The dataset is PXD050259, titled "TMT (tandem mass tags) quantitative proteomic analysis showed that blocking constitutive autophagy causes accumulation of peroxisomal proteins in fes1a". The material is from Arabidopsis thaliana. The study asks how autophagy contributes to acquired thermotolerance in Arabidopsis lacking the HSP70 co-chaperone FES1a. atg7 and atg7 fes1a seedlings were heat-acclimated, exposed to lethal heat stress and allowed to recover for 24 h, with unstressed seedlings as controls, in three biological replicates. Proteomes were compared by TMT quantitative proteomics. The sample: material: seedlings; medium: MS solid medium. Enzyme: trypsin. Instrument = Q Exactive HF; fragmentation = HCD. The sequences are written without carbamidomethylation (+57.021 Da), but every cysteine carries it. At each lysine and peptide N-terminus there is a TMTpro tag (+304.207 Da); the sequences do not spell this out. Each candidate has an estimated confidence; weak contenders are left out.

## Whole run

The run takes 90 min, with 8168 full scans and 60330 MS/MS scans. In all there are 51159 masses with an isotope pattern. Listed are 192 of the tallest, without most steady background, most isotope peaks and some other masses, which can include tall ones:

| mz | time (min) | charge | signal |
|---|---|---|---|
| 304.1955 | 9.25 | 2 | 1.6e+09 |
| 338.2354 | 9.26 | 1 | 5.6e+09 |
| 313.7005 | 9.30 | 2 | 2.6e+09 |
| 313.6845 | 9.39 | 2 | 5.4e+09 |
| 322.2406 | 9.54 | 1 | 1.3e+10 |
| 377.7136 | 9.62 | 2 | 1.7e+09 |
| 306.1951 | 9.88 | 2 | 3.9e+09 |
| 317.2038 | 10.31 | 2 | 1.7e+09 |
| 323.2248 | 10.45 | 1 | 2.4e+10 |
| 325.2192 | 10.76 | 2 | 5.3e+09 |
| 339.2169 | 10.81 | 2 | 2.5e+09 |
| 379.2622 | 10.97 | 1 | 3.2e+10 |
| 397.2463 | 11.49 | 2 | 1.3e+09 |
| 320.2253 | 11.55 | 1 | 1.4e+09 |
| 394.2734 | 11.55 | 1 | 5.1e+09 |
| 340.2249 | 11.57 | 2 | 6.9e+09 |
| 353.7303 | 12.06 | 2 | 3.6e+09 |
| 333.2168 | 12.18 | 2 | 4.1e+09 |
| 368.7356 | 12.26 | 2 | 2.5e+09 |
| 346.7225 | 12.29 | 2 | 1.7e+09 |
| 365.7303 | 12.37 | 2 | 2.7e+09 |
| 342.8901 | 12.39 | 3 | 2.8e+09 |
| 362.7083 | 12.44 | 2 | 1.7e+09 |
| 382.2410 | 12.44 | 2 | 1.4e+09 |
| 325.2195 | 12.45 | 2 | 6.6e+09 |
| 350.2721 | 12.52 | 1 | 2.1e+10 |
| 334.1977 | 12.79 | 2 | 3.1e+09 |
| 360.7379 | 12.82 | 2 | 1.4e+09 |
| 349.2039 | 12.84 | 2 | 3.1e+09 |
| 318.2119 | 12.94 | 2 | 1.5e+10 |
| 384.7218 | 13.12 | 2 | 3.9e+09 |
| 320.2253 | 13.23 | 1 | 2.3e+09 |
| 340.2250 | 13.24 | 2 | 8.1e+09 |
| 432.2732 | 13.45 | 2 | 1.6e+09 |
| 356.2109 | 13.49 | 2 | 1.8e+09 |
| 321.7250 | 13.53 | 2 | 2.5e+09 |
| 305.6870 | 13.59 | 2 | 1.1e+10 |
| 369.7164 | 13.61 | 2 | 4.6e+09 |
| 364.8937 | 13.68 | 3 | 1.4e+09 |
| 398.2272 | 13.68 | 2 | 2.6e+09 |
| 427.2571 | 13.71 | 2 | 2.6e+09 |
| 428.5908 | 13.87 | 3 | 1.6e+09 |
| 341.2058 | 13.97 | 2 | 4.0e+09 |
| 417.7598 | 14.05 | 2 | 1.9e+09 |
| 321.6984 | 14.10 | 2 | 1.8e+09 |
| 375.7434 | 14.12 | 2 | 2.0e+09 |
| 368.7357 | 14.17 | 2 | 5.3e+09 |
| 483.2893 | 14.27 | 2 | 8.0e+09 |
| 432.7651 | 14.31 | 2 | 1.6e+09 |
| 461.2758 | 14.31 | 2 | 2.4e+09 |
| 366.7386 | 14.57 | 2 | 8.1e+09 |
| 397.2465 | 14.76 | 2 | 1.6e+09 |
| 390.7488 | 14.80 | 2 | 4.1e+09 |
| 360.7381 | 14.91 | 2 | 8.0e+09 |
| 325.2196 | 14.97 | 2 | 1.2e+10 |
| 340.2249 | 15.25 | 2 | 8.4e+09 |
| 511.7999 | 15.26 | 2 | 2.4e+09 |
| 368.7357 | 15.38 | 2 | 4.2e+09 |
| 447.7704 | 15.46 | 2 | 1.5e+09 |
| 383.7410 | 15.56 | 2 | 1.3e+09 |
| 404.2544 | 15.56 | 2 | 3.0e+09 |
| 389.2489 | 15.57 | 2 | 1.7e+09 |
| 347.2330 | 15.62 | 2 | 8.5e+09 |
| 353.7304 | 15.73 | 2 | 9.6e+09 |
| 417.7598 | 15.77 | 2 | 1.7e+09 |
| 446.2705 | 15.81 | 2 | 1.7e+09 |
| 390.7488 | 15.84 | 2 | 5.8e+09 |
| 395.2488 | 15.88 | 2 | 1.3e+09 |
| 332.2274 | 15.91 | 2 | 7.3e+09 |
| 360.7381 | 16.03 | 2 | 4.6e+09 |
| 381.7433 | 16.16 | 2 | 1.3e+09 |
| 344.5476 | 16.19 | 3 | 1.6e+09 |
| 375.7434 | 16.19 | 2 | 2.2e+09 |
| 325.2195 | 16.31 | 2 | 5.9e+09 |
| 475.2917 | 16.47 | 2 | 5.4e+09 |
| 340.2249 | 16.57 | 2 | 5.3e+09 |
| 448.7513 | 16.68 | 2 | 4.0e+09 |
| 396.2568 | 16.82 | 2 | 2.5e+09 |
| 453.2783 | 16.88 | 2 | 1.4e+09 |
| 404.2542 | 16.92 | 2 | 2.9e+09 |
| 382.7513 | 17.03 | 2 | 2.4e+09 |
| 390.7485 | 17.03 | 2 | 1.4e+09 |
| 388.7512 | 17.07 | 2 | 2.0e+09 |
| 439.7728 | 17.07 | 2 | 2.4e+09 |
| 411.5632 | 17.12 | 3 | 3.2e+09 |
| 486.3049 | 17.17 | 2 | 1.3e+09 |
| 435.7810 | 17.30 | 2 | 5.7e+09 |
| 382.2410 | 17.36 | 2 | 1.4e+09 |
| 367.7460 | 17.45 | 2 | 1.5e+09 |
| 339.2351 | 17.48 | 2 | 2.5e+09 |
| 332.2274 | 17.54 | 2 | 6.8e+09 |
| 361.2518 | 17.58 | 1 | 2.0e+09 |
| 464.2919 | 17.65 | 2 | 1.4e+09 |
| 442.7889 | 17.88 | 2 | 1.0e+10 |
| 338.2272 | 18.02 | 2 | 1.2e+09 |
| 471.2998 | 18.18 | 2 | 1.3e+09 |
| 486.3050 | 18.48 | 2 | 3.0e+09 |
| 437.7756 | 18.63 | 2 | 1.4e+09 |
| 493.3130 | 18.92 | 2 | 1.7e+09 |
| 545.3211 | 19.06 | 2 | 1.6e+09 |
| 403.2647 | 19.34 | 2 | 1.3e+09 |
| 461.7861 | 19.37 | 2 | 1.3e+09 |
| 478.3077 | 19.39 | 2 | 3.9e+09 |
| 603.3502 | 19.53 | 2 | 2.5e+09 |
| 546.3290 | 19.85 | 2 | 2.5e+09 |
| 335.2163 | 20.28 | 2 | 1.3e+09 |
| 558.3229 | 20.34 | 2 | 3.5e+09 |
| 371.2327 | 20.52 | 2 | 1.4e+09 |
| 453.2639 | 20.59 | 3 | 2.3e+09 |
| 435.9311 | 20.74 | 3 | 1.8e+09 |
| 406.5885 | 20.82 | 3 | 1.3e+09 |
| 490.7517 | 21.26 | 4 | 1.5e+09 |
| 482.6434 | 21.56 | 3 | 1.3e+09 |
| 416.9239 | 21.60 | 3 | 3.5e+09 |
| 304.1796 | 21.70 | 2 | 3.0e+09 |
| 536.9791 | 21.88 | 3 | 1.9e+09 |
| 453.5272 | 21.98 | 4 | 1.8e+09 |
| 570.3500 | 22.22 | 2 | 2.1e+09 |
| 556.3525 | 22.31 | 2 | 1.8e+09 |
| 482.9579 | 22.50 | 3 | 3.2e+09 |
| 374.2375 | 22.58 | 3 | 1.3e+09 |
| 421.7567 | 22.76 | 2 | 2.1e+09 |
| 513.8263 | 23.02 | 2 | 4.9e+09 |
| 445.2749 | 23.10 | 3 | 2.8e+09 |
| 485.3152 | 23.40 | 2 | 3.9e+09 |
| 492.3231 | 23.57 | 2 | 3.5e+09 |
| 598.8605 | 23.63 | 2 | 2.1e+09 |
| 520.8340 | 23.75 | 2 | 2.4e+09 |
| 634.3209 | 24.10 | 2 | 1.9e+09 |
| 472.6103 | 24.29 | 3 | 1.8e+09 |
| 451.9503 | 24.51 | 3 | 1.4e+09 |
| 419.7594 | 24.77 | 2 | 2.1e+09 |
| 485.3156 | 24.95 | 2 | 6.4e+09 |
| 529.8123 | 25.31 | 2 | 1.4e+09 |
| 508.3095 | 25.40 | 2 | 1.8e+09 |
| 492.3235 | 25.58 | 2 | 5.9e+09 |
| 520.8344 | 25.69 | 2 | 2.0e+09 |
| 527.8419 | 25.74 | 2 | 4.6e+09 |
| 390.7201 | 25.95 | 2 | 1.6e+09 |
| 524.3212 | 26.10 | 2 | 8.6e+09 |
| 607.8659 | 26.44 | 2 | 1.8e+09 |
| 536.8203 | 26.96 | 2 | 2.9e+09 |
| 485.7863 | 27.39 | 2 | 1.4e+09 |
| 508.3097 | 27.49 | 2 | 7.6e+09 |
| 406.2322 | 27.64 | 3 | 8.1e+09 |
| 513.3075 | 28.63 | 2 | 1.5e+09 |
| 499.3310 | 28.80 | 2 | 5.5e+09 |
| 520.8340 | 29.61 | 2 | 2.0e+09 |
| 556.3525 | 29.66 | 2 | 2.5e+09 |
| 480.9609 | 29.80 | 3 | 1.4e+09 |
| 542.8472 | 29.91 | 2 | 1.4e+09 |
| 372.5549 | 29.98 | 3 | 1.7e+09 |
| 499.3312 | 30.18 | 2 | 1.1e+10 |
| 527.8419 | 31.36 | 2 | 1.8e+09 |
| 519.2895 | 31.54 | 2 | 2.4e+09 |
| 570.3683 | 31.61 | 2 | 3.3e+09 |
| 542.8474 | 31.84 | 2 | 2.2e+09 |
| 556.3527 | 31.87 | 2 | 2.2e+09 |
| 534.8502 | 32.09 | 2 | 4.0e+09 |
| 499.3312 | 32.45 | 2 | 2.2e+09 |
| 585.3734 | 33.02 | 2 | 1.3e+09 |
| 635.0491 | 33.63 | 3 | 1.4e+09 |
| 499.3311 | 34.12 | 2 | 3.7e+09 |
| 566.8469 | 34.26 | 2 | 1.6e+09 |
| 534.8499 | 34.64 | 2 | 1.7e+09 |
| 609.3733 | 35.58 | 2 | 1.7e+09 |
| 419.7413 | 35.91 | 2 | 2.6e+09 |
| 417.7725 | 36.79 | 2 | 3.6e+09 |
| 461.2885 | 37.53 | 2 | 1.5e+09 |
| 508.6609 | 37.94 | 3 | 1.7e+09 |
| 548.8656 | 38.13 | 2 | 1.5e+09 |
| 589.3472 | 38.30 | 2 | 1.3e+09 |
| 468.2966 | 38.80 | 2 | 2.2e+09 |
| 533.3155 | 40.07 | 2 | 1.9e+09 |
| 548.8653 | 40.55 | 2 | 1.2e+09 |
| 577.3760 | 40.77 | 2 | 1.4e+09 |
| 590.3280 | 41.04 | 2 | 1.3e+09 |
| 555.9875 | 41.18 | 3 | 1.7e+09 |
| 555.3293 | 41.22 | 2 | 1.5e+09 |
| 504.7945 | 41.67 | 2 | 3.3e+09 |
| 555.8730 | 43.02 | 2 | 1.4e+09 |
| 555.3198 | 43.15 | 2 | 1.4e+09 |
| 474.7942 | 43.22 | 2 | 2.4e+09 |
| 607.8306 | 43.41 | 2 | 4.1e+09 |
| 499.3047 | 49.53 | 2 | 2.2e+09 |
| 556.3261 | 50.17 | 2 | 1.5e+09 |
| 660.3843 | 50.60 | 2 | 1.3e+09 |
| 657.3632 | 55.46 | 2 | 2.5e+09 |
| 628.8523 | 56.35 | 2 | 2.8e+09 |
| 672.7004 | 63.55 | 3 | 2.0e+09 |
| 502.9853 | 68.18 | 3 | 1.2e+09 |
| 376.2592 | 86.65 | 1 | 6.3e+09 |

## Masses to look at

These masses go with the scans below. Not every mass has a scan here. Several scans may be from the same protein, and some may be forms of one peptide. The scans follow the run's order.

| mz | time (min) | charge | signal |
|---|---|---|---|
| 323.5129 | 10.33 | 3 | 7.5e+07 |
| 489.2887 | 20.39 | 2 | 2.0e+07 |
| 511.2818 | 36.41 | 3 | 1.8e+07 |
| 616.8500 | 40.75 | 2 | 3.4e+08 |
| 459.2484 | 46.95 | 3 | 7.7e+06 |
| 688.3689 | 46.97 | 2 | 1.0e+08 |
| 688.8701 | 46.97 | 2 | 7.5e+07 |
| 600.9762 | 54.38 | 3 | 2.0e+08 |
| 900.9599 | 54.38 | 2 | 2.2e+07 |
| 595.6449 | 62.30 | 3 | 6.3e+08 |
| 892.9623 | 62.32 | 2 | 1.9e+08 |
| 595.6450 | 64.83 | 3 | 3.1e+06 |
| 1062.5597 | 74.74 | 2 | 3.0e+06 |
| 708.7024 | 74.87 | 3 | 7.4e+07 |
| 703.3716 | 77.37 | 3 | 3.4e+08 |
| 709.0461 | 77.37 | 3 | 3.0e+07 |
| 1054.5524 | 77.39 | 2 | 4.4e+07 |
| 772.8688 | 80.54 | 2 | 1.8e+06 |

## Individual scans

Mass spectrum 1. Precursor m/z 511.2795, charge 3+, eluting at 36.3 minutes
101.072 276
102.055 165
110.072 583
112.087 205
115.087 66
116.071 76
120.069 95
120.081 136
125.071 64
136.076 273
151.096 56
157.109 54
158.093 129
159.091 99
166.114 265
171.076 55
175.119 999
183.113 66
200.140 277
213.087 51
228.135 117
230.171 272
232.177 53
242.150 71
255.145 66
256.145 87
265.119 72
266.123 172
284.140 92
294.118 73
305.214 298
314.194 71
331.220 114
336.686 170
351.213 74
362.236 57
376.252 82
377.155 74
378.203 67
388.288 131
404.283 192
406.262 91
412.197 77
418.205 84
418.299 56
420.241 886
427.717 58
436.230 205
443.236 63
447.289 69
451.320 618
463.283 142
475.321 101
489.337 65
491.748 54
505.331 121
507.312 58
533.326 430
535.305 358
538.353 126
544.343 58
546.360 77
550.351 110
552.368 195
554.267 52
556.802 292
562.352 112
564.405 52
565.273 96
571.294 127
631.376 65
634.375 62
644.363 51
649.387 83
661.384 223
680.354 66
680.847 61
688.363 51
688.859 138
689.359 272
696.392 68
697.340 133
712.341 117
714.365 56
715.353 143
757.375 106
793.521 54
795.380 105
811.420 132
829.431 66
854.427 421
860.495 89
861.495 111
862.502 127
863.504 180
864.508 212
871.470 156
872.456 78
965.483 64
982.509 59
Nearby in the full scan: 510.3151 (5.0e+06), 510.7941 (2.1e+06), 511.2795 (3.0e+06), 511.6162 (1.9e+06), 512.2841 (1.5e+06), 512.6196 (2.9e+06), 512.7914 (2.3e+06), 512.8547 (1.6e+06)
Top candidate: DIQPWQERR
Posterior probability: 0.95
Lower-ranked matches: none in contention
Source protein: Photosystem II CP43 reaction center protein (psbC, P56778)
Fragment annotation: [(101.072, "Imm-Q"), (102.055, "Imm-E"), (112.087, "Imm-R-NH3"), (157.109, "y1-H2O"), (158.093, "y1-NH3"), (159.091, "Imm-W"), (166.114, "y2++"), (175.119, "y1"), (305.214, "tag ion"), (314.194, "y2-NH3"), (331.220, "y2"), (412.197, "internal QPW"), (420.241, "b1"), (427.717, "y6-NH3++"), (436.230, "y6++"), (443.236, "y3-NH3"), (491.748, "y7-NH3++"), (505.331, "a2"), (533.326, "b2"), (556.802, "y8++"), (571.294, "y4-NH3"), (644.363, "b3-NH3"), (661.384, "b3"), (697.340, "internal PWQER"), (757.375, "y5-NH3"), (854.427, "y6-NH3")]

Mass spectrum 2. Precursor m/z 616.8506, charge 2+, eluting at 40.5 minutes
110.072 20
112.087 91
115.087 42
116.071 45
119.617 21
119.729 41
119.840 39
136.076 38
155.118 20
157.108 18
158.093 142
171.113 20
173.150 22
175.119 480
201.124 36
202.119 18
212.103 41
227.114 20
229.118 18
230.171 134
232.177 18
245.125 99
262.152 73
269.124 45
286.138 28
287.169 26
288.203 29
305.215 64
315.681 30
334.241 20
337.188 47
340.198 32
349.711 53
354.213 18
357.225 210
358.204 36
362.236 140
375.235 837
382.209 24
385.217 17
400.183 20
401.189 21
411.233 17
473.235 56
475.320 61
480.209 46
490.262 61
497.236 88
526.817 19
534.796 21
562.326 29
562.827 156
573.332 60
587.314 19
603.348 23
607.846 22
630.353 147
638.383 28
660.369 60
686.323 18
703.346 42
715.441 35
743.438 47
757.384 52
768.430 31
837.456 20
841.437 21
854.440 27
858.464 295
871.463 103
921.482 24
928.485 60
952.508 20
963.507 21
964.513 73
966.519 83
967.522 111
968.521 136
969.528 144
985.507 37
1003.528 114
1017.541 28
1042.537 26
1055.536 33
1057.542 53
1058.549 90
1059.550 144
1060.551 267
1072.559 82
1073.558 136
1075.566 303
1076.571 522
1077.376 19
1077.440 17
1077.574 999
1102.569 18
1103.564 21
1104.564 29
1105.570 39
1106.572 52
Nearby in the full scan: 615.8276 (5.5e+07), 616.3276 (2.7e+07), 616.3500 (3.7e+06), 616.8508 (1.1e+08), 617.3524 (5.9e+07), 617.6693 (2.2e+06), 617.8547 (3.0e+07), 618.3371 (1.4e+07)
Top candidate: GPNGLDLSR
Posterior probability: 0.99
Lower-ranked matches: none in contention
Source protein: Photosystem II CP43 reaction center protein (psbC, P56778)
Fragment annotation: [(112.087, "Imm-R-NH3"), (157.108, "y1-H2O"), (158.093, "y1-NH3"), (175.119, "y1"), (245.125, "y2-NH3"), (262.152, "y2"), (269.124, "internal PNG"), (286.138, "internal GLD"), (305.215, "tag ion"), (334.241, "a1"), (357.225, "y3-H2O"), (362.236, "b1"), (375.235, "y3"), (382.209, "internal PNGL"), (400.183, "internal NGLD"), (473.235, "y4-NH3"), (490.262, "y4"), (497.236, "internal PNGLD"), (573.332, "b3"), (603.348, "y5"), (607.846, "precursor-H2O++"), (630.353, "b4"), (660.369, "y6"), (715.441, "a5"), (743.438, "b5"), (757.384, "y7-NH3"), (841.437, "b6-NH3"), (854.440, "y8-NH3"), (858.464, "b6"), (871.463, "y8")]

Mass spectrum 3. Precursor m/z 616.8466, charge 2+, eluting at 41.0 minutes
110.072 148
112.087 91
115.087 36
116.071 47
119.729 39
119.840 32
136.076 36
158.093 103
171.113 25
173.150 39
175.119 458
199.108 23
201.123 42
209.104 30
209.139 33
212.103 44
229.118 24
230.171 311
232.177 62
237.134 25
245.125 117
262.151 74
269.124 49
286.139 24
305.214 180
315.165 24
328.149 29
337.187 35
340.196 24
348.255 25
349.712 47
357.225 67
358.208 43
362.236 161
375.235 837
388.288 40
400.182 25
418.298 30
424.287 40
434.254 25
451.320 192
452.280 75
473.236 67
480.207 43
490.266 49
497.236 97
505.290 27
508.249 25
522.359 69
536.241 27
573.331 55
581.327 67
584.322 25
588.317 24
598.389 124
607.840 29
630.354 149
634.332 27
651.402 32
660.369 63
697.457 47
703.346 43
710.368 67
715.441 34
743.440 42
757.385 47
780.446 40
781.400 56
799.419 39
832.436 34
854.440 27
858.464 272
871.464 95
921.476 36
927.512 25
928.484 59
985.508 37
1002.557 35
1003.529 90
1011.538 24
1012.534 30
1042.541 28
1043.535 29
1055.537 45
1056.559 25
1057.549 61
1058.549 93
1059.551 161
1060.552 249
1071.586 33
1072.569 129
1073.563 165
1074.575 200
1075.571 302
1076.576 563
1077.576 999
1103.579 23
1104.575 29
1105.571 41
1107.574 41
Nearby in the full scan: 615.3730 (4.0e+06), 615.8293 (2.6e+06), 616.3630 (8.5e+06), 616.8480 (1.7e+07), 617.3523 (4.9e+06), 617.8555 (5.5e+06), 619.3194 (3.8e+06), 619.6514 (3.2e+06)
Same precursor as scan 2. The peaks in common include that scan's b5, b6, y1, y2, y3, y4, y6 and y8.
Top candidate: GPNGLDLSR
Posterior probability: 0.90
Lower-ranked matches: none in contention
Source protein: Photosystem II CP43 reaction center protein (psbC, P56778)
Fragment annotation: [(112.087, "Imm-R-NH3"), (158.093, "y1-NH3"), (175.119, "y1"), (245.125, "y2-NH3"), (262.151, "y2"), (269.124, "internal PNG"), (286.139, "internal GLD"), (305.214, "tag ion"), (357.225, "y3-H2O"), (358.208, "y3-NH3"), (362.236, "b1"), (375.235, "y3"), (400.182, "internal NGLD"), (473.236, "y4-NH3"), (490.266, "y4"), (497.236, "internal PNGLD"), (573.331, "b3"), (607.840, "precursor-H2O++"), (630.354, "b4"), (660.369, "y6"), (715.441, "a5"), (743.440, "b5"), (757.385, "y7-NH3"), (854.440, "y8-NH3"), (858.464, "b6"), (871.464, "y8")]

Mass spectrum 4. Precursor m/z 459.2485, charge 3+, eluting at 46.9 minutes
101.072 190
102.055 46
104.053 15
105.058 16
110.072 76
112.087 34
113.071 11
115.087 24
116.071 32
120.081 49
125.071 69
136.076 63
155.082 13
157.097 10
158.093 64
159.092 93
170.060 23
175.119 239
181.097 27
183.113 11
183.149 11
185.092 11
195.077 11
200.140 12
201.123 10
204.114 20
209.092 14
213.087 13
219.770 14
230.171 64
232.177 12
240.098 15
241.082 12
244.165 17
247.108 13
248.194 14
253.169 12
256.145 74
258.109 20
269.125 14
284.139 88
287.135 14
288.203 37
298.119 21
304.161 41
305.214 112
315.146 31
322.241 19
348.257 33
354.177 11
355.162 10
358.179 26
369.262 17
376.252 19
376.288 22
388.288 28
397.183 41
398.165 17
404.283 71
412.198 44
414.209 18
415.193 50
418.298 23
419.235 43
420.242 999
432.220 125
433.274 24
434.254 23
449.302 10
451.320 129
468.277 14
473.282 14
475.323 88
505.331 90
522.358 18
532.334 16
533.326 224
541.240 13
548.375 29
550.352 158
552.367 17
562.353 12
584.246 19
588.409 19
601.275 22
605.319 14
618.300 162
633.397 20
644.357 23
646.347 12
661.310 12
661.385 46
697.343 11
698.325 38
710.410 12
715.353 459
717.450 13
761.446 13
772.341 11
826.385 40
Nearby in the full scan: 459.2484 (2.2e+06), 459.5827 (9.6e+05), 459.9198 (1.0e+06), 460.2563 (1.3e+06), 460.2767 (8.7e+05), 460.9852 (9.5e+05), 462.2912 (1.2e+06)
Compared with scan 1, this peptide measures about 156.09 Da lighter. Recurring here: scan 1's b1, b2, b3 and y1. Shifted by that mass, divided by the ion's charge: scan 1's y6++ to 358.179 (y5++ here).
Top candidate: DIQPWQER
Posterior probability: 0.99
Lower-ranked matches: none in contention
Source protein: Photosystem II CP43 reaction center protein (psbC, P56778)
Fragment annotation: [(101.072, "Imm-Q"), (102.055, "Imm-E"), (112.087, "Imm-R-NH3"), (158.093, "y1-NH3"), (159.092, "Imm-W"), (175.119, "y1"), (240.098, "internal QE-H2O"), (256.145, "internal PW-CO"), (258.109, "internal QE"), (284.139, "internal PW"), (287.135, "y2-NH3"), (304.161, "y2"), (305.214, "tag ion"), (315.146, "internal WQ"), (358.179, "y5++"), (412.198, "internal QPW"), (414.209, "y3-H2O"), (415.193, "y3-NH3"), (420.242, "b1"), (432.220, "y3"), (505.331, "a2"), (533.326, "b2"), (541.240, "internal PWQE"), (601.275, "y4-NH3"), (618.300, "y4"), (644.357, "b3-NH3"), (661.385, "b3"), (697.343, "y5-H2O"), (698.325, "y5-NH3"), (715.353, "y5"), (826.385, "y6-NH3")]

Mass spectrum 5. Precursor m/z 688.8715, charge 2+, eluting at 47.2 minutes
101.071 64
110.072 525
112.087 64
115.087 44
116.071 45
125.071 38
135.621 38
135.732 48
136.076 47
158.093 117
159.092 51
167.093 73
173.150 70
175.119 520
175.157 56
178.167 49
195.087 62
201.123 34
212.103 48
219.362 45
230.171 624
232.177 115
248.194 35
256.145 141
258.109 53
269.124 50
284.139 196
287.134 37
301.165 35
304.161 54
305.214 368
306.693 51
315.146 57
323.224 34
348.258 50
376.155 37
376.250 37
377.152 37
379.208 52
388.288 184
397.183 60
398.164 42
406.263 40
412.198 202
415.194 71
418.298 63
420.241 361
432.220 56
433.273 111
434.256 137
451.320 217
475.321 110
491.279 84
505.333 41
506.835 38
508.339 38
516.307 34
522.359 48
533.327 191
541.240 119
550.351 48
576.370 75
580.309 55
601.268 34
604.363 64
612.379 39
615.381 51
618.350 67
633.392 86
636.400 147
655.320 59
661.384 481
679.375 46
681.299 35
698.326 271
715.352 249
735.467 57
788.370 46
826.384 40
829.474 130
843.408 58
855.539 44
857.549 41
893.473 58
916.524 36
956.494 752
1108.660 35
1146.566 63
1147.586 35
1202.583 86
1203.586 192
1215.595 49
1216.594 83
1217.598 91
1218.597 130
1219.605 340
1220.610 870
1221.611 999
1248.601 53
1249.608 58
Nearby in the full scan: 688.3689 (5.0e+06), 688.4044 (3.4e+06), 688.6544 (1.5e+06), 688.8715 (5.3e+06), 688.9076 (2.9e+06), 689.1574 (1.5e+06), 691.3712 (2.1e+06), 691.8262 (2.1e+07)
Top candidate: DIQPWQER isolated at M+1
Posterior probability: 0.99
Lower-ranked matches: none in contention
Source protein: Photosystem II CP43 reaction center protein (psbC, P56778)
Fragment annotation: [(101.071, "Imm-Q"), (112.087, "Imm-R-NH3"), (158.093, "y1-NH3"), (159.092, "Imm-W"), (175.119, "y1"), (287.134, "y2-NH3"), (304.161, "y2"), (305.214, "tag ion"), (412.198, "internal QPW"), (415.194, "y3-NH3"), (420.241, "b1"), (432.220, "y3"), (505.333, "a2"), (533.327, "b2"), (541.240, "internal PWQE"), (601.268, "y4-NH3"), (633.392, "a3"), (661.384, "b3"), (698.326, "y5-NH3"), (715.352, "y5"), (826.384, "y6-NH3"), (843.408, "y6"), (956.494, "y7")]

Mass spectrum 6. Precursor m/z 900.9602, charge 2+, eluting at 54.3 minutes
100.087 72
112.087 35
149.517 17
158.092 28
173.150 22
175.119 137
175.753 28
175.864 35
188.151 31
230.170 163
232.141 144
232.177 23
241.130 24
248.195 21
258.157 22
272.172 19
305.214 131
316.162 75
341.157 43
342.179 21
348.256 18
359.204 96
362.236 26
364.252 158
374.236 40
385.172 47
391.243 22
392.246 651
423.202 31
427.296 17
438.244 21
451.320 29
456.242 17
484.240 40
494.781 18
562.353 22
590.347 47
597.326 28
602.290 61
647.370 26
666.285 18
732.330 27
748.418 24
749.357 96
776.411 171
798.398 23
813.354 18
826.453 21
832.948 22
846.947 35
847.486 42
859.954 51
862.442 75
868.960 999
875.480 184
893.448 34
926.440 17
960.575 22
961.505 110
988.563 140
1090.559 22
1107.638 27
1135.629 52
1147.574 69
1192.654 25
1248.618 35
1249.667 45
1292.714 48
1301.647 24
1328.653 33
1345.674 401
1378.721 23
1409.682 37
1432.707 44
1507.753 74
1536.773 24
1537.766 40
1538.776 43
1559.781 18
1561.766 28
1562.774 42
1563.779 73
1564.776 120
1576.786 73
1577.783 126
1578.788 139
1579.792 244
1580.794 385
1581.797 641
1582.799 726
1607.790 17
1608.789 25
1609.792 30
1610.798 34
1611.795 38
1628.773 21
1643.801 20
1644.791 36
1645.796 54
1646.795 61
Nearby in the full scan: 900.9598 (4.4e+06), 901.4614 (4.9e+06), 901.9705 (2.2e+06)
Top candidate: SPTGEVIFGGETM(ox)R
Posterior probability: 0.99
Lower-ranked matches: none in contention
Source protein: Photosystem II CP43 reaction center protein (psbC, P56778)
Fragment annotation: [(112.087, "Imm-R-NH3"), (158.092, "y1-NH3"), (175.119, "y1"), (258.157, "y2-CH4SO"), (305.214, "tag ion"), (359.204, "y3-CH4SO"), (364.252, "a1"), (385.172, "internal PTGE"), (392.246, "b1"), (423.202, "y3"), (484.240, "internal PTGEV"), (562.353, "a3"), (590.347, "b3"), (597.326, "internal PTGEVI"), (602.290, "y6-CH4SO"), (647.370, "b4"), (666.285, "y6"), (748.418, "a5"), (749.357, "y7-CH4SO"), (776.411, "b5"), (813.354, "y7"), (847.486, "a6"), (862.442, "y8-CH4SO"), (868.960, "precursor-CH4SO++"), (875.480, "b6"), (926.440, "y8"), (960.575, "a7"), (961.505, "y9-CH4SO"), (988.563, "b7"), (1090.559, "y10-CH4SO"), (1107.638, "a8"), (1135.629, "b8"), (1147.574, "y11-CH4SO"), (1192.654, "b9"), (1248.618, "y12-CH4SO"), (1249.667, "b10"), (1345.674, "y13-CH4SO"), (1378.721, "b11"), (1409.682, "y13"), (1608.789, "b13-H2O"), (1609.792, "b13-H2O M+1"), (1610.798, "b13-H2O M+2"), (1611.795, "b13-H2O M+3")]

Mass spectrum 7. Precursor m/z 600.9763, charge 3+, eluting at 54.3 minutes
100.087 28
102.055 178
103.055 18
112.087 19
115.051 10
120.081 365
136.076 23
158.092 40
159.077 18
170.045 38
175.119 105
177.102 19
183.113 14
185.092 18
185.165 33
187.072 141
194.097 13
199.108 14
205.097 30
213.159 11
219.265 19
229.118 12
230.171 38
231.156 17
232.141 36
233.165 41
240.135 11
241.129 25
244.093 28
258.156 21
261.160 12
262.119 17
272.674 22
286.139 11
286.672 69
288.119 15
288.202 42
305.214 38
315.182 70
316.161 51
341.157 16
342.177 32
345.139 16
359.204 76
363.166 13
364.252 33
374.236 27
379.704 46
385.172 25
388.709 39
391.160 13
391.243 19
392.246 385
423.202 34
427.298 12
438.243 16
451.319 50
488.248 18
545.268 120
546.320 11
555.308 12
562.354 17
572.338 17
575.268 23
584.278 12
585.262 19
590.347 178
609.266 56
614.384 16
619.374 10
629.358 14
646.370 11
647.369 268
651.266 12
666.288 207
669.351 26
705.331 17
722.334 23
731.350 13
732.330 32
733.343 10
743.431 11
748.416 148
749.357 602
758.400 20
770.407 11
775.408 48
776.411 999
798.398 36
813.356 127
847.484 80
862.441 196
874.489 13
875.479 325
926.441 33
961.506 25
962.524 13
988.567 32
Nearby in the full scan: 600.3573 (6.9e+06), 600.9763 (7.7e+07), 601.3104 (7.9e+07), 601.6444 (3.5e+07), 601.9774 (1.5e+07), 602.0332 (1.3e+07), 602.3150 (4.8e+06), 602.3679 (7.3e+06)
The same neutral mass as scan 6, at another charge and at about the same time. Recurring here: that scan's b5, b6, b7, y1, y3, y6, y7 and y8.
Top candidate: SPTGEVIFGGETM(ox)R
Posterior probability: 0.99
Lower-ranked matches: none in contention
Source protein: Photosystem II CP43 reaction center protein (psbC, P56778)
Fragment annotation: [(102.055, "Imm-E"), (112.087, "Imm-R-NH3"), (115.051, "internal GG"), (120.081, "Imm-F"), (158.092, "y1-NH3"), (159.077, "internal TG"), (175.119, "y1"), (177.102, "internal FG-CO"), (185.165, "internal VI-CO"), (187.072, "internal GE"), (199.108, "internal PT"), (205.097, "internal FG"), (213.159, "internal VI"), (229.118, "internal EV"), (233.165, "internal IF-CO"), (244.093, "internal GGE"), (258.156, "y2-CH4SO"), (261.160, "internal IF"), (262.119, "internal FGG"), (286.139, "internal GEV"), (288.119, "internal TGE"), (305.214, "tag ion"), (345.139, "internal GGET"), (359.204, "y3-CH4SO"), (364.252, "a1"), (385.172, "internal PTGE"), (391.160, "internal FGGE"), (392.246, "b1"), (423.202, "y3"), (488.248, "y4-CH4SO"), (545.268, "y5-CH4SO"), (562.354, "a3"), (572.338, "b3-H2O"), (590.347, "b3"), (609.266, "y5"), (619.374, "a4"), (629.358, "b4-H2O"), (647.369, "b4"), (666.288, "y6"), (748.416, "a5"), (749.357, "y7-CH4SO"), (758.400, "b5-H2O"), (776.411, "b5"), (813.356, "y7"), (847.484, "a6"), (862.441, "y8-CH4SO"), (875.479, "b6"), (926.441, "y8"), (961.506, "y9-CH4SO"), (988.567, "b7")]

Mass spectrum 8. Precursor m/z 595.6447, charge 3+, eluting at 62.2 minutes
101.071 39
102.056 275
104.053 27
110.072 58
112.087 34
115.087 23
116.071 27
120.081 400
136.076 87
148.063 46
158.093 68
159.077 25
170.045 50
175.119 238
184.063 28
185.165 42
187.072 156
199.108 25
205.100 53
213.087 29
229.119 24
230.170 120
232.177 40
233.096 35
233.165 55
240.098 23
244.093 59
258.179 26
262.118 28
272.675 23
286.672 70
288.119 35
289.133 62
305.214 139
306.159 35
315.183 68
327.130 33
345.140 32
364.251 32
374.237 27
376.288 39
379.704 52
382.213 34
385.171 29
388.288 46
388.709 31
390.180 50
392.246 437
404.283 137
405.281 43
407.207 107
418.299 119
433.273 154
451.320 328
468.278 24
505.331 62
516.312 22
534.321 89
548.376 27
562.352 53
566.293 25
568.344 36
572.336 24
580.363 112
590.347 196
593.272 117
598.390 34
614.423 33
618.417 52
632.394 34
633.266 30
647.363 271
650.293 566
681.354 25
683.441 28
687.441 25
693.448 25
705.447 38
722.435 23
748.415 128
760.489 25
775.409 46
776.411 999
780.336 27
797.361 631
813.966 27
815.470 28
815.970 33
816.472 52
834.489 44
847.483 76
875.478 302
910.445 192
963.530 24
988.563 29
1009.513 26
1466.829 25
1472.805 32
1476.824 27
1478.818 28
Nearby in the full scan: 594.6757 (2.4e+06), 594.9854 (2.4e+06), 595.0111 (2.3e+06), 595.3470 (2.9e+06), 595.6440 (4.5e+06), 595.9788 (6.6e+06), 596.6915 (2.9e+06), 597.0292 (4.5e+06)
Against scan 6, this peptide measures about 15.99 Da lighter. Shared peaks include scan 6's b1, b3, b4, b5, b6, b7 and y1. Moved by the same mass: that scan's y3 to 407.207, y6 to 650.293, y7 to 797.361, y8 to 910.445.
Top candidate: SPTGEVIFGGETMR
Posterior probability: 0.99
Lower-ranked matches: none in contention
Source protein: Photosystem II CP43 reaction center protein (psbC, P56778)
Fragment annotation: [(102.056, "Imm-E"), (104.053, "Imm-M"), (112.087, "Imm-R-NH3"), (120.081, "Imm-F"), (158.093, "y1-NH3"), (159.077, "internal TG"), (175.119, "y1"), (187.072, "internal GE"), (199.108, "internal PT"), (205.100, "internal TM-CO"), (229.119, "internal EV"), (233.096, "internal TM"), (244.093, "internal GGE"), (262.118, "internal FGG"), (288.119, "internal TGE"), (289.133, "y2-NH3"), (305.214, "tag ion"), (306.159, "y2"), (345.140, "internal GGET"), (364.251, "a1"), (385.171, "internal PTGE"), (390.180, "y3-NH3"), (392.246, "b1"), (407.207, "y3"), (562.352, "a3"), (572.336, "b3-H2O"), (590.347, "b3"), (593.272, "y5"), (633.266, "y6-NH3"), (647.363, "b4"), (650.293, "y6"), (748.415, "a5"), (776.411, "b5"), (780.336, "y7-NH3"), (797.361, "y7"), (847.483, "a6"), (875.478, "b6"), (910.445, "y8"), (988.563, "b7"), (1009.513, "y9")]

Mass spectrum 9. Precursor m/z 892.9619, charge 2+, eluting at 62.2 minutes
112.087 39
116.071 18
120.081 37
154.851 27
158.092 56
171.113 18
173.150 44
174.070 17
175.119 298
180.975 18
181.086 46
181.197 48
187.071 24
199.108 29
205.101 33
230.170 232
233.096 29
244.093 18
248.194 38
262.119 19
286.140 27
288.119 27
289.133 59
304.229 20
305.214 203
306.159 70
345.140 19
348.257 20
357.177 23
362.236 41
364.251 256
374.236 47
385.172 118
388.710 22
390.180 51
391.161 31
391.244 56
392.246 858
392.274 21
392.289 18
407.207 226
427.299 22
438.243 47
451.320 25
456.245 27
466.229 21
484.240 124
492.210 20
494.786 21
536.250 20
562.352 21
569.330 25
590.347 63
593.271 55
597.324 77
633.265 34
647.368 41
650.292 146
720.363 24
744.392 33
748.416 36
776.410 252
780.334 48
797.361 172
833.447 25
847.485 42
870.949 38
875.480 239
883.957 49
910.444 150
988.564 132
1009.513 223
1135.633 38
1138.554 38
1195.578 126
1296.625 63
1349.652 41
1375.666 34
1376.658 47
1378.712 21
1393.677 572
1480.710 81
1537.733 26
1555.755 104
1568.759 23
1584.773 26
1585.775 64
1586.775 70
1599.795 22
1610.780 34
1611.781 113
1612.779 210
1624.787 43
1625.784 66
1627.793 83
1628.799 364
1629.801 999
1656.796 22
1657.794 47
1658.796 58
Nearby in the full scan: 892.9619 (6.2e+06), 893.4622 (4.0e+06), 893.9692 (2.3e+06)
The same neutral mass as scan 8, at another charge and at about the same time. Recurring here: scan 8's y1, y2, y3, y5, y6, y7, y8 and y9.
Top candidate: SPTGEVIFGGETMR
Posterior probability: 0.99
Lower-ranked matches: none in contention
Source protein: Photosystem II CP43 reaction center protein (psbC, P56778)
Fragment annotation: [(112.087, "Imm-R-NH3"), (120.081, "Imm-F"), (158.092, "y1-NH3"), (171.113, "internal PT-CO"), (175.119, "y1"), (187.071, "internal GE"), (199.108, "internal PT"), (205.101, "internal TM-CO"), (233.096, "internal TM"), (244.093, "internal GGE"), (262.119, "internal FGG"), (286.140, "internal GEV"), (288.119, "internal TGE"), (289.133, "y2-NH3"), (305.214, "tag ion"), (306.159, "y2"), (345.140, "internal GGET"), (364.251, "a1"), (385.172, "internal PTGE"), (390.180, "y3-NH3"), (391.161, "internal FGGE"), (392.246, "b1"), (407.207, "y3"), (484.240, "internal PTGEV"), (536.250, "y4"), (562.352, "a3"), (590.347, "b3"), (593.271, "y5"), (597.324, "internal PTGEVI"), (633.265, "y6-NH3"), (647.368, "b4"), (650.292, "y6"), (748.416, "a5"), (776.410, "b5"), (780.334, "y7-NH3"), (797.361, "y7"), (847.485, "a6"), (875.480, "b6"), (883.957, "precursor-H2O++"), (910.444, "y8"), (988.564, "b7"), (1009.513, "y9"), (1135.633, "b8"), (1138.554, "y10"), (1195.578, "y11"), (1296.625, "y12"), (1375.666, "y13-H2O"), (1376.658, "y13-NH3"), (1378.712, "b11"), (1393.677, "y13")]

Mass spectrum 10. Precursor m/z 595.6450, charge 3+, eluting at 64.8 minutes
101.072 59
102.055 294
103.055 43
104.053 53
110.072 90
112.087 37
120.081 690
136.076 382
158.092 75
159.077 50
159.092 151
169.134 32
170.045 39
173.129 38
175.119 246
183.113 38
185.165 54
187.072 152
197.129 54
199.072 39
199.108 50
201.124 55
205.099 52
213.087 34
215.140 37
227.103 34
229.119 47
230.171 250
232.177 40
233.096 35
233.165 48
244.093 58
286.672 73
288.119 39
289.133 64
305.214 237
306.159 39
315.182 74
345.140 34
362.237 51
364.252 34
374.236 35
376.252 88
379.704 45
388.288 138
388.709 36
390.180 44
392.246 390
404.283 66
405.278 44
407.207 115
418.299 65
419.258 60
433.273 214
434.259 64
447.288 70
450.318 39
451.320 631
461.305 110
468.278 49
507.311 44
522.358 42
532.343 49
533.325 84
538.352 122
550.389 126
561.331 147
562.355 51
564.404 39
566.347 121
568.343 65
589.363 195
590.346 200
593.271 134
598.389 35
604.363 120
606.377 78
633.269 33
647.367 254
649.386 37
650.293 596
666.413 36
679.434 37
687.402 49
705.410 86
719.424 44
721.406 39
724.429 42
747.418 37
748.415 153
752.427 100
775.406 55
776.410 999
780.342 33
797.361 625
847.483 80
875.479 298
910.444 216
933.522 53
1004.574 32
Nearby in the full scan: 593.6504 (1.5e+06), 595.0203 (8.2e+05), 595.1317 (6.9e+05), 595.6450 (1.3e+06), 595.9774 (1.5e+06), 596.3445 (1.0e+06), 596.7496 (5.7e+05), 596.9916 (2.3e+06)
The same precursor as scan 8, but 3 min later. The peaks in common include that scan's b6, y1, y2, y3, y5, y6, y7 and y8.
Top candidate: SPTGEVIFGGETMR
Posterior probability: 0.99
Lower-ranked matches: none in contention
Source protein: Photosystem II CP43 reaction center protein (psbC, P56778)
Fragment annotation: [(102.055, "Imm-E"), (104.053, "Imm-M"), (112.087, "Imm-R-NH3"), (120.081, "Imm-F"), (158.092, "y1-NH3"), (159.077, "internal TG"), (175.119, "y1"), (187.072, "internal GE"), (199.108, "internal PT"), (201.124, "internal EV-CO"), (205.099, "internal FG"), (229.119, "internal EV"), (233.096, "internal TM"), (244.093, "internal GGE"), (288.119, "internal TGE"), (289.133, "y2-NH3"), (305.214, "tag ion"), (306.159, "y2"), (345.140, "internal GGET"), (364.252, "a1"), (390.180, "y3-NH3"), (392.246, "b1"), (407.207, "y3"), (461.305, "a2"), (562.355, "a3"), (590.346, "b3"), (593.271, "y5"), (633.269, "y6-NH3"), (647.367, "b4"), (650.293, "y6"), (748.415, "a5"), (776.410, "b5"), (780.342, "y7-NH3"), (797.361, "y7"), (847.483, "a6"), (875.479, "b6"), (910.444, "y8")]
Probable second peptide in the scan: EVATLDALQSK (3+, m/z 595.02): y1 451.320, b2 533.325, y2 538.352, b3 604.363, y3 666.413, b4 705.410, b6 933.522

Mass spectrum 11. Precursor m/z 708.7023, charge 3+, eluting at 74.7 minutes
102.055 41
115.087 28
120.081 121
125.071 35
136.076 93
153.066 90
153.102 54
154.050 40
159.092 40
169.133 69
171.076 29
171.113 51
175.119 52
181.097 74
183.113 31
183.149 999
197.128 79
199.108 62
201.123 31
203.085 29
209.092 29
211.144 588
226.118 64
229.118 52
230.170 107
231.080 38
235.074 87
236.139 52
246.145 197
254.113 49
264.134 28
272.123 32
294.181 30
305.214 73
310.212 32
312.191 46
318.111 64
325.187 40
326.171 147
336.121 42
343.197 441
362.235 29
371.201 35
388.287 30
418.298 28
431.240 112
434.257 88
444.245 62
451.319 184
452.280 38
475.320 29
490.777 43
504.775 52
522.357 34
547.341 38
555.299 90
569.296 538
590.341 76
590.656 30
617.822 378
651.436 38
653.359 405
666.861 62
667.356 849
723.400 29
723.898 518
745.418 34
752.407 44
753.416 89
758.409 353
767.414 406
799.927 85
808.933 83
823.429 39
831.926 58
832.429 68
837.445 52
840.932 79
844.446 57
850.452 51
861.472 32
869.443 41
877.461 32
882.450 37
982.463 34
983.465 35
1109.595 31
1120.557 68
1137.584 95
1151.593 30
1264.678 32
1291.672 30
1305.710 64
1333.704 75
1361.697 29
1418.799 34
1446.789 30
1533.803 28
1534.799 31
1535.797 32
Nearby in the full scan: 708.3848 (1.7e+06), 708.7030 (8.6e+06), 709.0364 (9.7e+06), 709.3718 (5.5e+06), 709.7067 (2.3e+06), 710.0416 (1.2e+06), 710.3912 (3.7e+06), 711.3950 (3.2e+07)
Top candidate: GIDRDFEPVLSM(ox)TPLN
Posterior probability: 0.99
Lower-ranked matches: none in contention
Source protein: Photosystem II CP43 reaction center protein (psbC, P56778)
Fragment annotation: [(102.055, "Imm-E"), (120.081, "Imm-F"), (169.133, "internal PV-CO"), (171.113, "internal TP-CO"), (181.097, "internal TP-H2O"), (183.113, "internal LS-H2O"), (183.149, "internal PL-CO"), (197.128, "internal PV"), (199.108, "internal TP"), (201.123, "internal LS"), (211.144, "internal PL"), (229.118, "y2-NH3"), (235.074, "internal SM(ox)"), (246.145, "y2"), (294.181, "internal TPL-H2O"), (305.214, "tag ion"), (310.212, "internal PVL"), (312.191, "internal TPL"), (318.111, "internal SM(ox)T-H2O"), (325.187, "y3-H2O"), (326.171, "y3-NH3"), (336.121, "internal SM(ox)T"), (343.197, "y3"), (362.235, "b1"), (431.240, "b5++"), (444.245, "y4"), (475.320, "b2"), (504.775, "b6++"), (569.296, "b7++"), (590.341, "b3"), (617.822, "b8++"), (667.356, "b9++"), (723.898, "b10++"), (758.409, "b11-H2O++"), (767.414, "b11++"), (831.926, "b12-H2O++"), (832.429, "b12-H2O++ M+1"), (840.932, "b12++"), (844.446, "b5-NH3"), (861.472, "b5"), (882.450, "b13-H2O++"), (1109.595, "a7"), (1120.557, "b7-NH3"), (1137.584, "b7"), (1305.710, "a9"), (1333.704, "b9"), (1418.799, "a10"), (1446.789, "b10")]

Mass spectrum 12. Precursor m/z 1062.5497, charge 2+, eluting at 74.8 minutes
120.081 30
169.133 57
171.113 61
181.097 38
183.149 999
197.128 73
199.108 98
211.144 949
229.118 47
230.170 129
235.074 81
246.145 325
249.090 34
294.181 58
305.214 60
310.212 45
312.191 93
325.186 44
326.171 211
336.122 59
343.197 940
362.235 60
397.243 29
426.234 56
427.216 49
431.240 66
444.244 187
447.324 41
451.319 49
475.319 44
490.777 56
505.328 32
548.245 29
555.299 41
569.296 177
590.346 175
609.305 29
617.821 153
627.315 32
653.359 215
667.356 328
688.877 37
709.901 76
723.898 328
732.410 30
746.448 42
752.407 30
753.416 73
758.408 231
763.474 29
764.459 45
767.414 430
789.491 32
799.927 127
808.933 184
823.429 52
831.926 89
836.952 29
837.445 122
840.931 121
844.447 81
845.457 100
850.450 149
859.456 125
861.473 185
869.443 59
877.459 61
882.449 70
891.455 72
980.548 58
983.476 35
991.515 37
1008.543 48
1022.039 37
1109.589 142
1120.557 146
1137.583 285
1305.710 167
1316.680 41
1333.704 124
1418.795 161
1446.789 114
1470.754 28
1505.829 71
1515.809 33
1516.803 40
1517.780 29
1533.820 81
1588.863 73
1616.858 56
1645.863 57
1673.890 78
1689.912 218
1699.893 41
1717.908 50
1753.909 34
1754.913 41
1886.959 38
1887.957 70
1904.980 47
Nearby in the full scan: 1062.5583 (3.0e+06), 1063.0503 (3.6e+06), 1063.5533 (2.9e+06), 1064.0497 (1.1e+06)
Same neutral mass as scan 11, in a different charge state and at about the same time. Recurring here: that scan's b9++, b10, b10++, b11++, b12++, y2, y3 and y4.
Top candidate: GIDRDFEPVLSM(ox)TPLN
Posterior probability: 0.99
Lower-ranked matches: none in contention
Source protein: Photosystem II CP43 reaction center protein (psbC, P56778)
Fragment annotation: [(120.081, "Imm-F"), (169.133, "internal PV-CO"), (171.113, "internal TP-CO"), (181.097, "internal TP-H2O"), (183.149, "internal PL-CO"), (197.128, "internal PV"), (199.108, "internal TP"), (211.144, "internal PL"), (229.118, "y2-NH3"), (235.074, "internal SM(ox)"), (246.145, "y2"), (249.090, "internal M(ox)T"), (294.181, "internal TPL-H2O"), (305.214, "tag ion"), (310.212, "internal PVL"), (312.191, "internal TPL"), (325.186, "y3-H2O"), (326.171, "y3-NH3"), (336.122, "internal SM(ox)T"), (343.197, "y3"), (362.235, "b1"), (397.243, "internal PVLS"), (426.234, "y4-H2O"), (427.216, "y4-NH3"), (444.244, "y4"), (447.324, "a2"), (475.319, "b2"), (548.245, "internal RDFE"), (590.346, "b3"), (609.305, "b8-NH3++"), (617.821, "b8++"), (667.356, "b9++"), (723.898, "b10++"), (746.448, "b4"), (758.408, "b11-H2O++"), (767.414, "b11++"), (831.926, "b12-H2O++"), (840.931, "b12++"), (844.447, "b5-NH3"), (861.473, "b5"), (882.449, "b13-H2O++"), (891.455, "b13++"), (980.548, "a6"), (991.515, "b6-NH3"), (1008.543, "b6"), (1109.589, "a7"), (1120.557, "b7-NH3"), (1137.583, "b7"), (1305.710, "a9"), (1316.680, "b9-NH3"), (1333.704, "b9"), (1418.795, "a10"), (1446.789, "b10"), (1470.754, "y13-CH4SO"), (1505.829, "a11"), (1515.809, "b11-H2O"), (1516.803, "b11-NH3"), (1533.820, "b11"), (1616.858, "b12-CH4SO"), (1717.908, "b13-CH4SO")]

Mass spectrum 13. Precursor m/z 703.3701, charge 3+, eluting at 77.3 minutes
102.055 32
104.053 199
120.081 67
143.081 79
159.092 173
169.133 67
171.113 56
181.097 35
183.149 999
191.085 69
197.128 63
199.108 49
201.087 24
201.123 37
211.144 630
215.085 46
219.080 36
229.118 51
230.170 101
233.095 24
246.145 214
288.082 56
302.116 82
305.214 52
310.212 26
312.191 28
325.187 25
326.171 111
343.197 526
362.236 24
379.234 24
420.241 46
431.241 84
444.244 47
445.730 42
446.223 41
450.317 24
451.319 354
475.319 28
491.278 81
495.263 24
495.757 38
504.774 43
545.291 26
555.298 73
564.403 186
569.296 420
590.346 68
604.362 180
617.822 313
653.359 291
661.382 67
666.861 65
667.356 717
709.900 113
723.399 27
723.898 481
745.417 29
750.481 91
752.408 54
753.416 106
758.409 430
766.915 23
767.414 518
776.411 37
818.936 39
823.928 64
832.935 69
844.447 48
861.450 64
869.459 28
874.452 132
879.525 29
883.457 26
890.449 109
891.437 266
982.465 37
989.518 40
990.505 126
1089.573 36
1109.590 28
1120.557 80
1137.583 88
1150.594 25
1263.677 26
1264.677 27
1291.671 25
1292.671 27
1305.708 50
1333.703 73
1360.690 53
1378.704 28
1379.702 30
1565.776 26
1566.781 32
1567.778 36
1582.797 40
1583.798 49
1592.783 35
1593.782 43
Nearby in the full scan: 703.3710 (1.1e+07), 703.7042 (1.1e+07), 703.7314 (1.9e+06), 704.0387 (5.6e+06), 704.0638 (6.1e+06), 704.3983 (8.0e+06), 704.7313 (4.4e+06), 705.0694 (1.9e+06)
Compared with scan 12, this peptide measures about 16.00 Da lighter. The peaks in common include that scan's b8++, b9, b9++, b10++, b11++, y2, y3 and y4. Shifted by that mass, divided by the ion's charge: scan 12's b12++ to 832.935, b13++ to 883.457.
Top candidate: GIDRDFEPVLSMTPLN
Posterior probability: 0.99
Lower-ranked matches: none in contention
Source protein: Photosystem II CP43 reaction center protein (psbC, P56778)
Fragment annotation: [(102.055, "Imm-E"), (104.053, "Imm-M"), (120.081, "Imm-F"), (169.133, "internal PV-CO"), (171.113, "internal TP-CO"), (181.097, "internal TP-H2O"), (183.149, "internal PL-CO"), (191.085, "internal SM-CO"), (197.128, "internal PV"), (199.108, "internal TP"), (201.123, "internal LS"), (211.144, "internal PL"), (215.085, "internal MT-H2O"), (219.080, "internal SM"), (229.118, "y2-NH3"), (233.095, "internal MT"), (246.145, "y2"), (305.214, "tag ion"), (310.212, "internal PVL"), (312.191, "internal TPL"), (325.187, "y3-H2O"), (326.171, "y3-NH3"), (343.197, "y3"), (362.236, "b1"), (431.241, "b5++"), (444.244, "y4"), (475.319, "b2"), (504.774, "b6++"), (569.296, "b7++"), (590.346, "b3"), (617.822, "b8++"), (667.356, "b9++"), (723.898, "b10++"), (758.409, "b11-H2O++"), (767.414, "b11++"), (823.928, "b12-H2O++"), (832.935, "b12++"), (844.447, "b5-NH3"), (874.452, "b13-H2O++"), (883.457, "b13++"), (1109.590, "a7"), (1120.557, "b7-NH3"), (1137.583, "b7"), (1305.708, "a9"), (1333.703, "b9")]
Probable second peptide in the scan: DALGNDVVAAEWLK (3+, m/z 703.73): y1 451.319, b2 491.278, y2 564.403, b3 604.362, b4 661.382, y3 750.481, y4 879.525, b6 890.449, b7 989.518

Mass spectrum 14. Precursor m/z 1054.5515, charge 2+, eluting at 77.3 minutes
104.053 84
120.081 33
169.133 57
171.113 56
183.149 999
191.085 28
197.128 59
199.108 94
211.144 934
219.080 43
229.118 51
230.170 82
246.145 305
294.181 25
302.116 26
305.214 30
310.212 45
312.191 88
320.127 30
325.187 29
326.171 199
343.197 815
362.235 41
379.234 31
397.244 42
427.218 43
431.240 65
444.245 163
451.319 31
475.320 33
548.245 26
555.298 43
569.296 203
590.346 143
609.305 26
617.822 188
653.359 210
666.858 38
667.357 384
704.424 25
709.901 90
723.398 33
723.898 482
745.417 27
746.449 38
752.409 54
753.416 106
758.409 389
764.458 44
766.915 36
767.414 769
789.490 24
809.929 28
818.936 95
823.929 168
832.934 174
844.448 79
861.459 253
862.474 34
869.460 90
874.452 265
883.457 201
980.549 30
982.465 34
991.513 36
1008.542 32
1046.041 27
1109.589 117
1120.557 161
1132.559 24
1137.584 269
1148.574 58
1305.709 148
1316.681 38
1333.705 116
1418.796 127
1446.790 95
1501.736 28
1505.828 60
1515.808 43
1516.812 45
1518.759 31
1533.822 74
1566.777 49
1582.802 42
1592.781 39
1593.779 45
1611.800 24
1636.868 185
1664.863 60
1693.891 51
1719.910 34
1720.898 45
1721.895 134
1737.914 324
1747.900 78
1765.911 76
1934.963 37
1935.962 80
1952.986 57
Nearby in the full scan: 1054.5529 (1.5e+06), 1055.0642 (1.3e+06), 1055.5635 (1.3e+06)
The same neutral mass as scan 13, at another charge and at about the same time. Recurring here: scan 13's b9++, b10++, b11++, b12++, b13++, y2, y3 and y4.
Top candidate: GIDRDFEPVLSMTPLN
Posterior probability: 0.99
Lower-ranked matches: none in contention
Source protein: Photosystem II CP43 reaction center protein (psbC, P56778)
Fragment annotation: [(104.053, "Imm-M"), (120.081, "Imm-F"), (169.133, "internal PV-CO"), (171.113, "internal TP-CO"), (183.149, "internal PL-CO"), (191.085, "internal SM-CO"), (197.128, "internal PV"), (199.108, "internal TP"), (211.144, "internal PL"), (219.080, "internal SM"), (229.118, "y2-NH3"), (246.145, "y2"), (294.181, "internal TPL-H2O"), (302.116, "internal SMT-H2O"), (305.214, "tag ion"), (310.212, "internal PVL"), (312.191, "internal TPL"), (320.127, "internal SMT"), (325.187, "y3-H2O"), (326.171, "y3-NH3"), (343.197, "y3"), (362.235, "b1"), (397.244, "internal PVLS"), (427.218, "y4-NH3"), (444.245, "y4"), (475.320, "b2"), (548.245, "internal RDFE"), (590.346, "b3"), (609.305, "b8-NH3++"), (617.822, "b8++"), (667.357, "b9++"), (723.898, "b10++"), (746.449, "b4"), (758.409, "b11-H2O++"), (767.414, "b11++"), (823.929, "b12-H2O++"), (832.934, "b12++"), (844.448, "b5-NH3"), (874.452, "b13-H2O++"), (883.457, "b13++"), (980.549, "a6"), (991.513, "b6-NH3"), (1008.542, "b6"), (1046.041, "precursor-NH3++"), (1109.589, "a7"), (1120.557, "b7-NH3"), (1137.584, "b7"), (1305.709, "a9"), (1316.681, "b9-NH3"), (1333.705, "b9"), (1418.796, "a10"), (1446.790, "b10"), (1501.736, "y13-NH3"), (1505.828, "a11"), (1515.808, "b11-H2O"), (1516.812, "b11-H2O M+1"), (1518.759, "y13"), (1533.822, "b11"), (1636.868, "a12"), (1664.863, "b12"), (1737.914, "a13"), (1747.900, "b13-H2O"), (1765.911, "b13")]

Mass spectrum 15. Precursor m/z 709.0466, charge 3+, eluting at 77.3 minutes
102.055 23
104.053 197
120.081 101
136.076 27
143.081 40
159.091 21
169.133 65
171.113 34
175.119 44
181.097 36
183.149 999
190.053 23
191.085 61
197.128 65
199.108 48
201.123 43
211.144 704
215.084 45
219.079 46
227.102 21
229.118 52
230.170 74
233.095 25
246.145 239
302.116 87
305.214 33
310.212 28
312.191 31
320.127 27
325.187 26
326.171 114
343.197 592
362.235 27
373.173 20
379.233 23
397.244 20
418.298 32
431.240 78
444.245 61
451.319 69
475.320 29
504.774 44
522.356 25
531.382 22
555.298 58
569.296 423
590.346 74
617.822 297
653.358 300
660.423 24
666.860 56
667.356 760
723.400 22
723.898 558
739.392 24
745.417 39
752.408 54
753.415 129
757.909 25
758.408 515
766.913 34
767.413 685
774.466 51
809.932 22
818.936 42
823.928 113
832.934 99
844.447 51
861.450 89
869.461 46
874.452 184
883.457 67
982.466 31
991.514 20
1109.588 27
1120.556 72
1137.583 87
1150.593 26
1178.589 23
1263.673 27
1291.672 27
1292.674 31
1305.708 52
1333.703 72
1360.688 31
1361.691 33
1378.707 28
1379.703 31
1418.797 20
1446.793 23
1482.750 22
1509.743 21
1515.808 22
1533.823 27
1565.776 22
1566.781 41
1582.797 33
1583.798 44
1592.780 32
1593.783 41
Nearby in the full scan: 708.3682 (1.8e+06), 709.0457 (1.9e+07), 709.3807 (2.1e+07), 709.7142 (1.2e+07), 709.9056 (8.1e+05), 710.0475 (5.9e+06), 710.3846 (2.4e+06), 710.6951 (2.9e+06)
Top candidate: GIDRDFEPVLSM(ox)TPLN isolated at M+1
Posterior probability: 0.90
Lower-ranked matches: none in contention
Source protein: Photosystem II CP43 reaction center protein (psbC, P56778)
Fragment annotation: [(102.055, "Imm-E"), (104.053, "Imm-M"), (120.081, "Imm-F"), (169.133, "internal PV-CO"), (171.113, "internal TP-CO"), (181.097, "internal TP-H2O"), (183.149, "internal PL-CO"), (197.128, "internal PV"), (199.108, "internal TP"), (201.123, "internal LS"), (211.144, "internal PL"), (227.102, "internal EP"), (229.118, "y2-NH3"), (246.145, "y2"), (305.214, "tag ion"), (310.212, "internal PVL"), (312.191, "internal TPL"), (325.187, "y3-H2O"), (326.171, "y3-NH3"), (343.197, "y3"), (362.235, "b1"), (397.244, "internal PVLS"), (431.240, "b5++"), (444.245, "y4"), (475.320, "b2"), (504.774, "b6++"), (569.296, "b7++"), (590.346, "b3"), (617.822, "b8++"), (667.356, "b9++"), (723.898, "b10++"), (758.408, "b11-H2O++"), (767.413, "b11++"), (844.447, "b5-NH3"), (991.514, "b6-NH3"), (1109.588, "a7"), (1120.556, "b7-NH3"), (1137.583, "b7"), (1305.708, "a9"), (1333.703, "b9"), (1418.797, "a10"), (1446.793, "b10"), (1515.808, "b11-H2O"), (1533.823, "b11")]

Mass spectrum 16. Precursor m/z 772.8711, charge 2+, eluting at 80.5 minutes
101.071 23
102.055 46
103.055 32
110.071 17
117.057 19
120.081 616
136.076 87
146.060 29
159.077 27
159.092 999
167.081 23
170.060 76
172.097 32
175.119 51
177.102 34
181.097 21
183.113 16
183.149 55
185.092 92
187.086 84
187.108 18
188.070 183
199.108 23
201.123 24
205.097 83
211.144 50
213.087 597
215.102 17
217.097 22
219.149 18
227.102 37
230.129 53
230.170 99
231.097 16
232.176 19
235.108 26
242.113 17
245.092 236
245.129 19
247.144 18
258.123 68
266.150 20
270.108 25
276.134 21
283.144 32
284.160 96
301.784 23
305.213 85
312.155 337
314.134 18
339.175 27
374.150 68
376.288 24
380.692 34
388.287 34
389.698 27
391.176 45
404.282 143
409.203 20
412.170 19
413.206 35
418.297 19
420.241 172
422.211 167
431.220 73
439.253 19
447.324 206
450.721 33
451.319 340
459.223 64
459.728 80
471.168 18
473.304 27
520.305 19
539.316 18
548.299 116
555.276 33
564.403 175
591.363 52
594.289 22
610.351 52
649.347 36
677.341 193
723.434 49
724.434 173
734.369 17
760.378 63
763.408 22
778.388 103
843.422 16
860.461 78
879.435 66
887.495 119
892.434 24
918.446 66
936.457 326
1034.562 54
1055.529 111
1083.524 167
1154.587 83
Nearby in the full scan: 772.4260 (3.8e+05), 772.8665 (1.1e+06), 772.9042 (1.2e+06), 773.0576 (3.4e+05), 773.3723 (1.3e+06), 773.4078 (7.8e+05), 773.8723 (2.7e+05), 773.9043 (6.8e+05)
Top candidate: DQETTGFAWW
Posterior probability: 0.99
Lower-ranked matches: none in contention
Source protein: Photosystem II CP43 reaction center protein (psbC, P56778)
Fragment annotation: [(101.071, "Imm-Q"), (102.055, "Imm-E"), (120.081, "Imm-F"), (159.092, "Imm-W"), (187.086, "y1-H2O"), (205.097, "y1"), (276.134, "internal GFA"), (305.213, "tag ion"), (391.176, "y2"), (420.241, "b1"), (520.305, "a2"), (548.299, "b2"), (649.347, "a3"), (677.341, "b3"), (760.378, "b4-H2O"), (778.388, "b4"), (879.435, "b5"), (918.446, "b6-H2O"), (936.457, "b6"), (1055.529, "a7"), (1083.524, "b7")]

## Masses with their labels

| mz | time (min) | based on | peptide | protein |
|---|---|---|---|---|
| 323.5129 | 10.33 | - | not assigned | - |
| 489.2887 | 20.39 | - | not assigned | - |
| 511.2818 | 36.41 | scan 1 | DIQPWQERR | psbC |
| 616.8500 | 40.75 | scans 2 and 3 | GPNGLDLSR | psbC |
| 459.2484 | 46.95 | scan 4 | DIQPWQER | psbC |
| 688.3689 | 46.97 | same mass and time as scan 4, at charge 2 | DIQPWQER | psbC |
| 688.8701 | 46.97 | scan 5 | DIQPWQER isolated at M+1 | psbC |
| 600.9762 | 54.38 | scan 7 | SPTGEVIFGGETM(ox)R | psbC |
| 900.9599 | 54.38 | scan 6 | SPTGEVIFGGETM(ox)R | psbC |
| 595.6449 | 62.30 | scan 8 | SPTGEVIFGGETMR | psbC |
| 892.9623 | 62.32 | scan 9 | SPTGEVIFGGETMR | psbC |
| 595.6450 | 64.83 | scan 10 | SPTGEVIFGGETMR | psbC |
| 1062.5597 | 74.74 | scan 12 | GIDRDFEPVLSM(ox)TPLN | psbC |
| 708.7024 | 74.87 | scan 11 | GIDRDFEPVLSM(ox)TPLN | psbC |
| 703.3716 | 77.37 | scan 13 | GIDRDFEPVLSMTPLN | psbC |
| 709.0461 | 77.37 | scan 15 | GIDRDFEPVLSM(ox)TPLN isolated at M+1 | psbC |
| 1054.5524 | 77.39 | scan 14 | GIDRDFEPVLSMTPLN | psbC |
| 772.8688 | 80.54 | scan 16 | DQETTGFAWW | psbC |

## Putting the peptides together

- Scans 1, 2, 3, 4, 5, 6, 7, 8, 9, 10, 11, 12, 13, 14, 15 and 16: 6 peptides of Photosystem II CP43 reaction center protein (psbC, P56778). These scans cover residues 27-36, 344-357, 371-379, 383-391 and 458-473 of its 473 residues.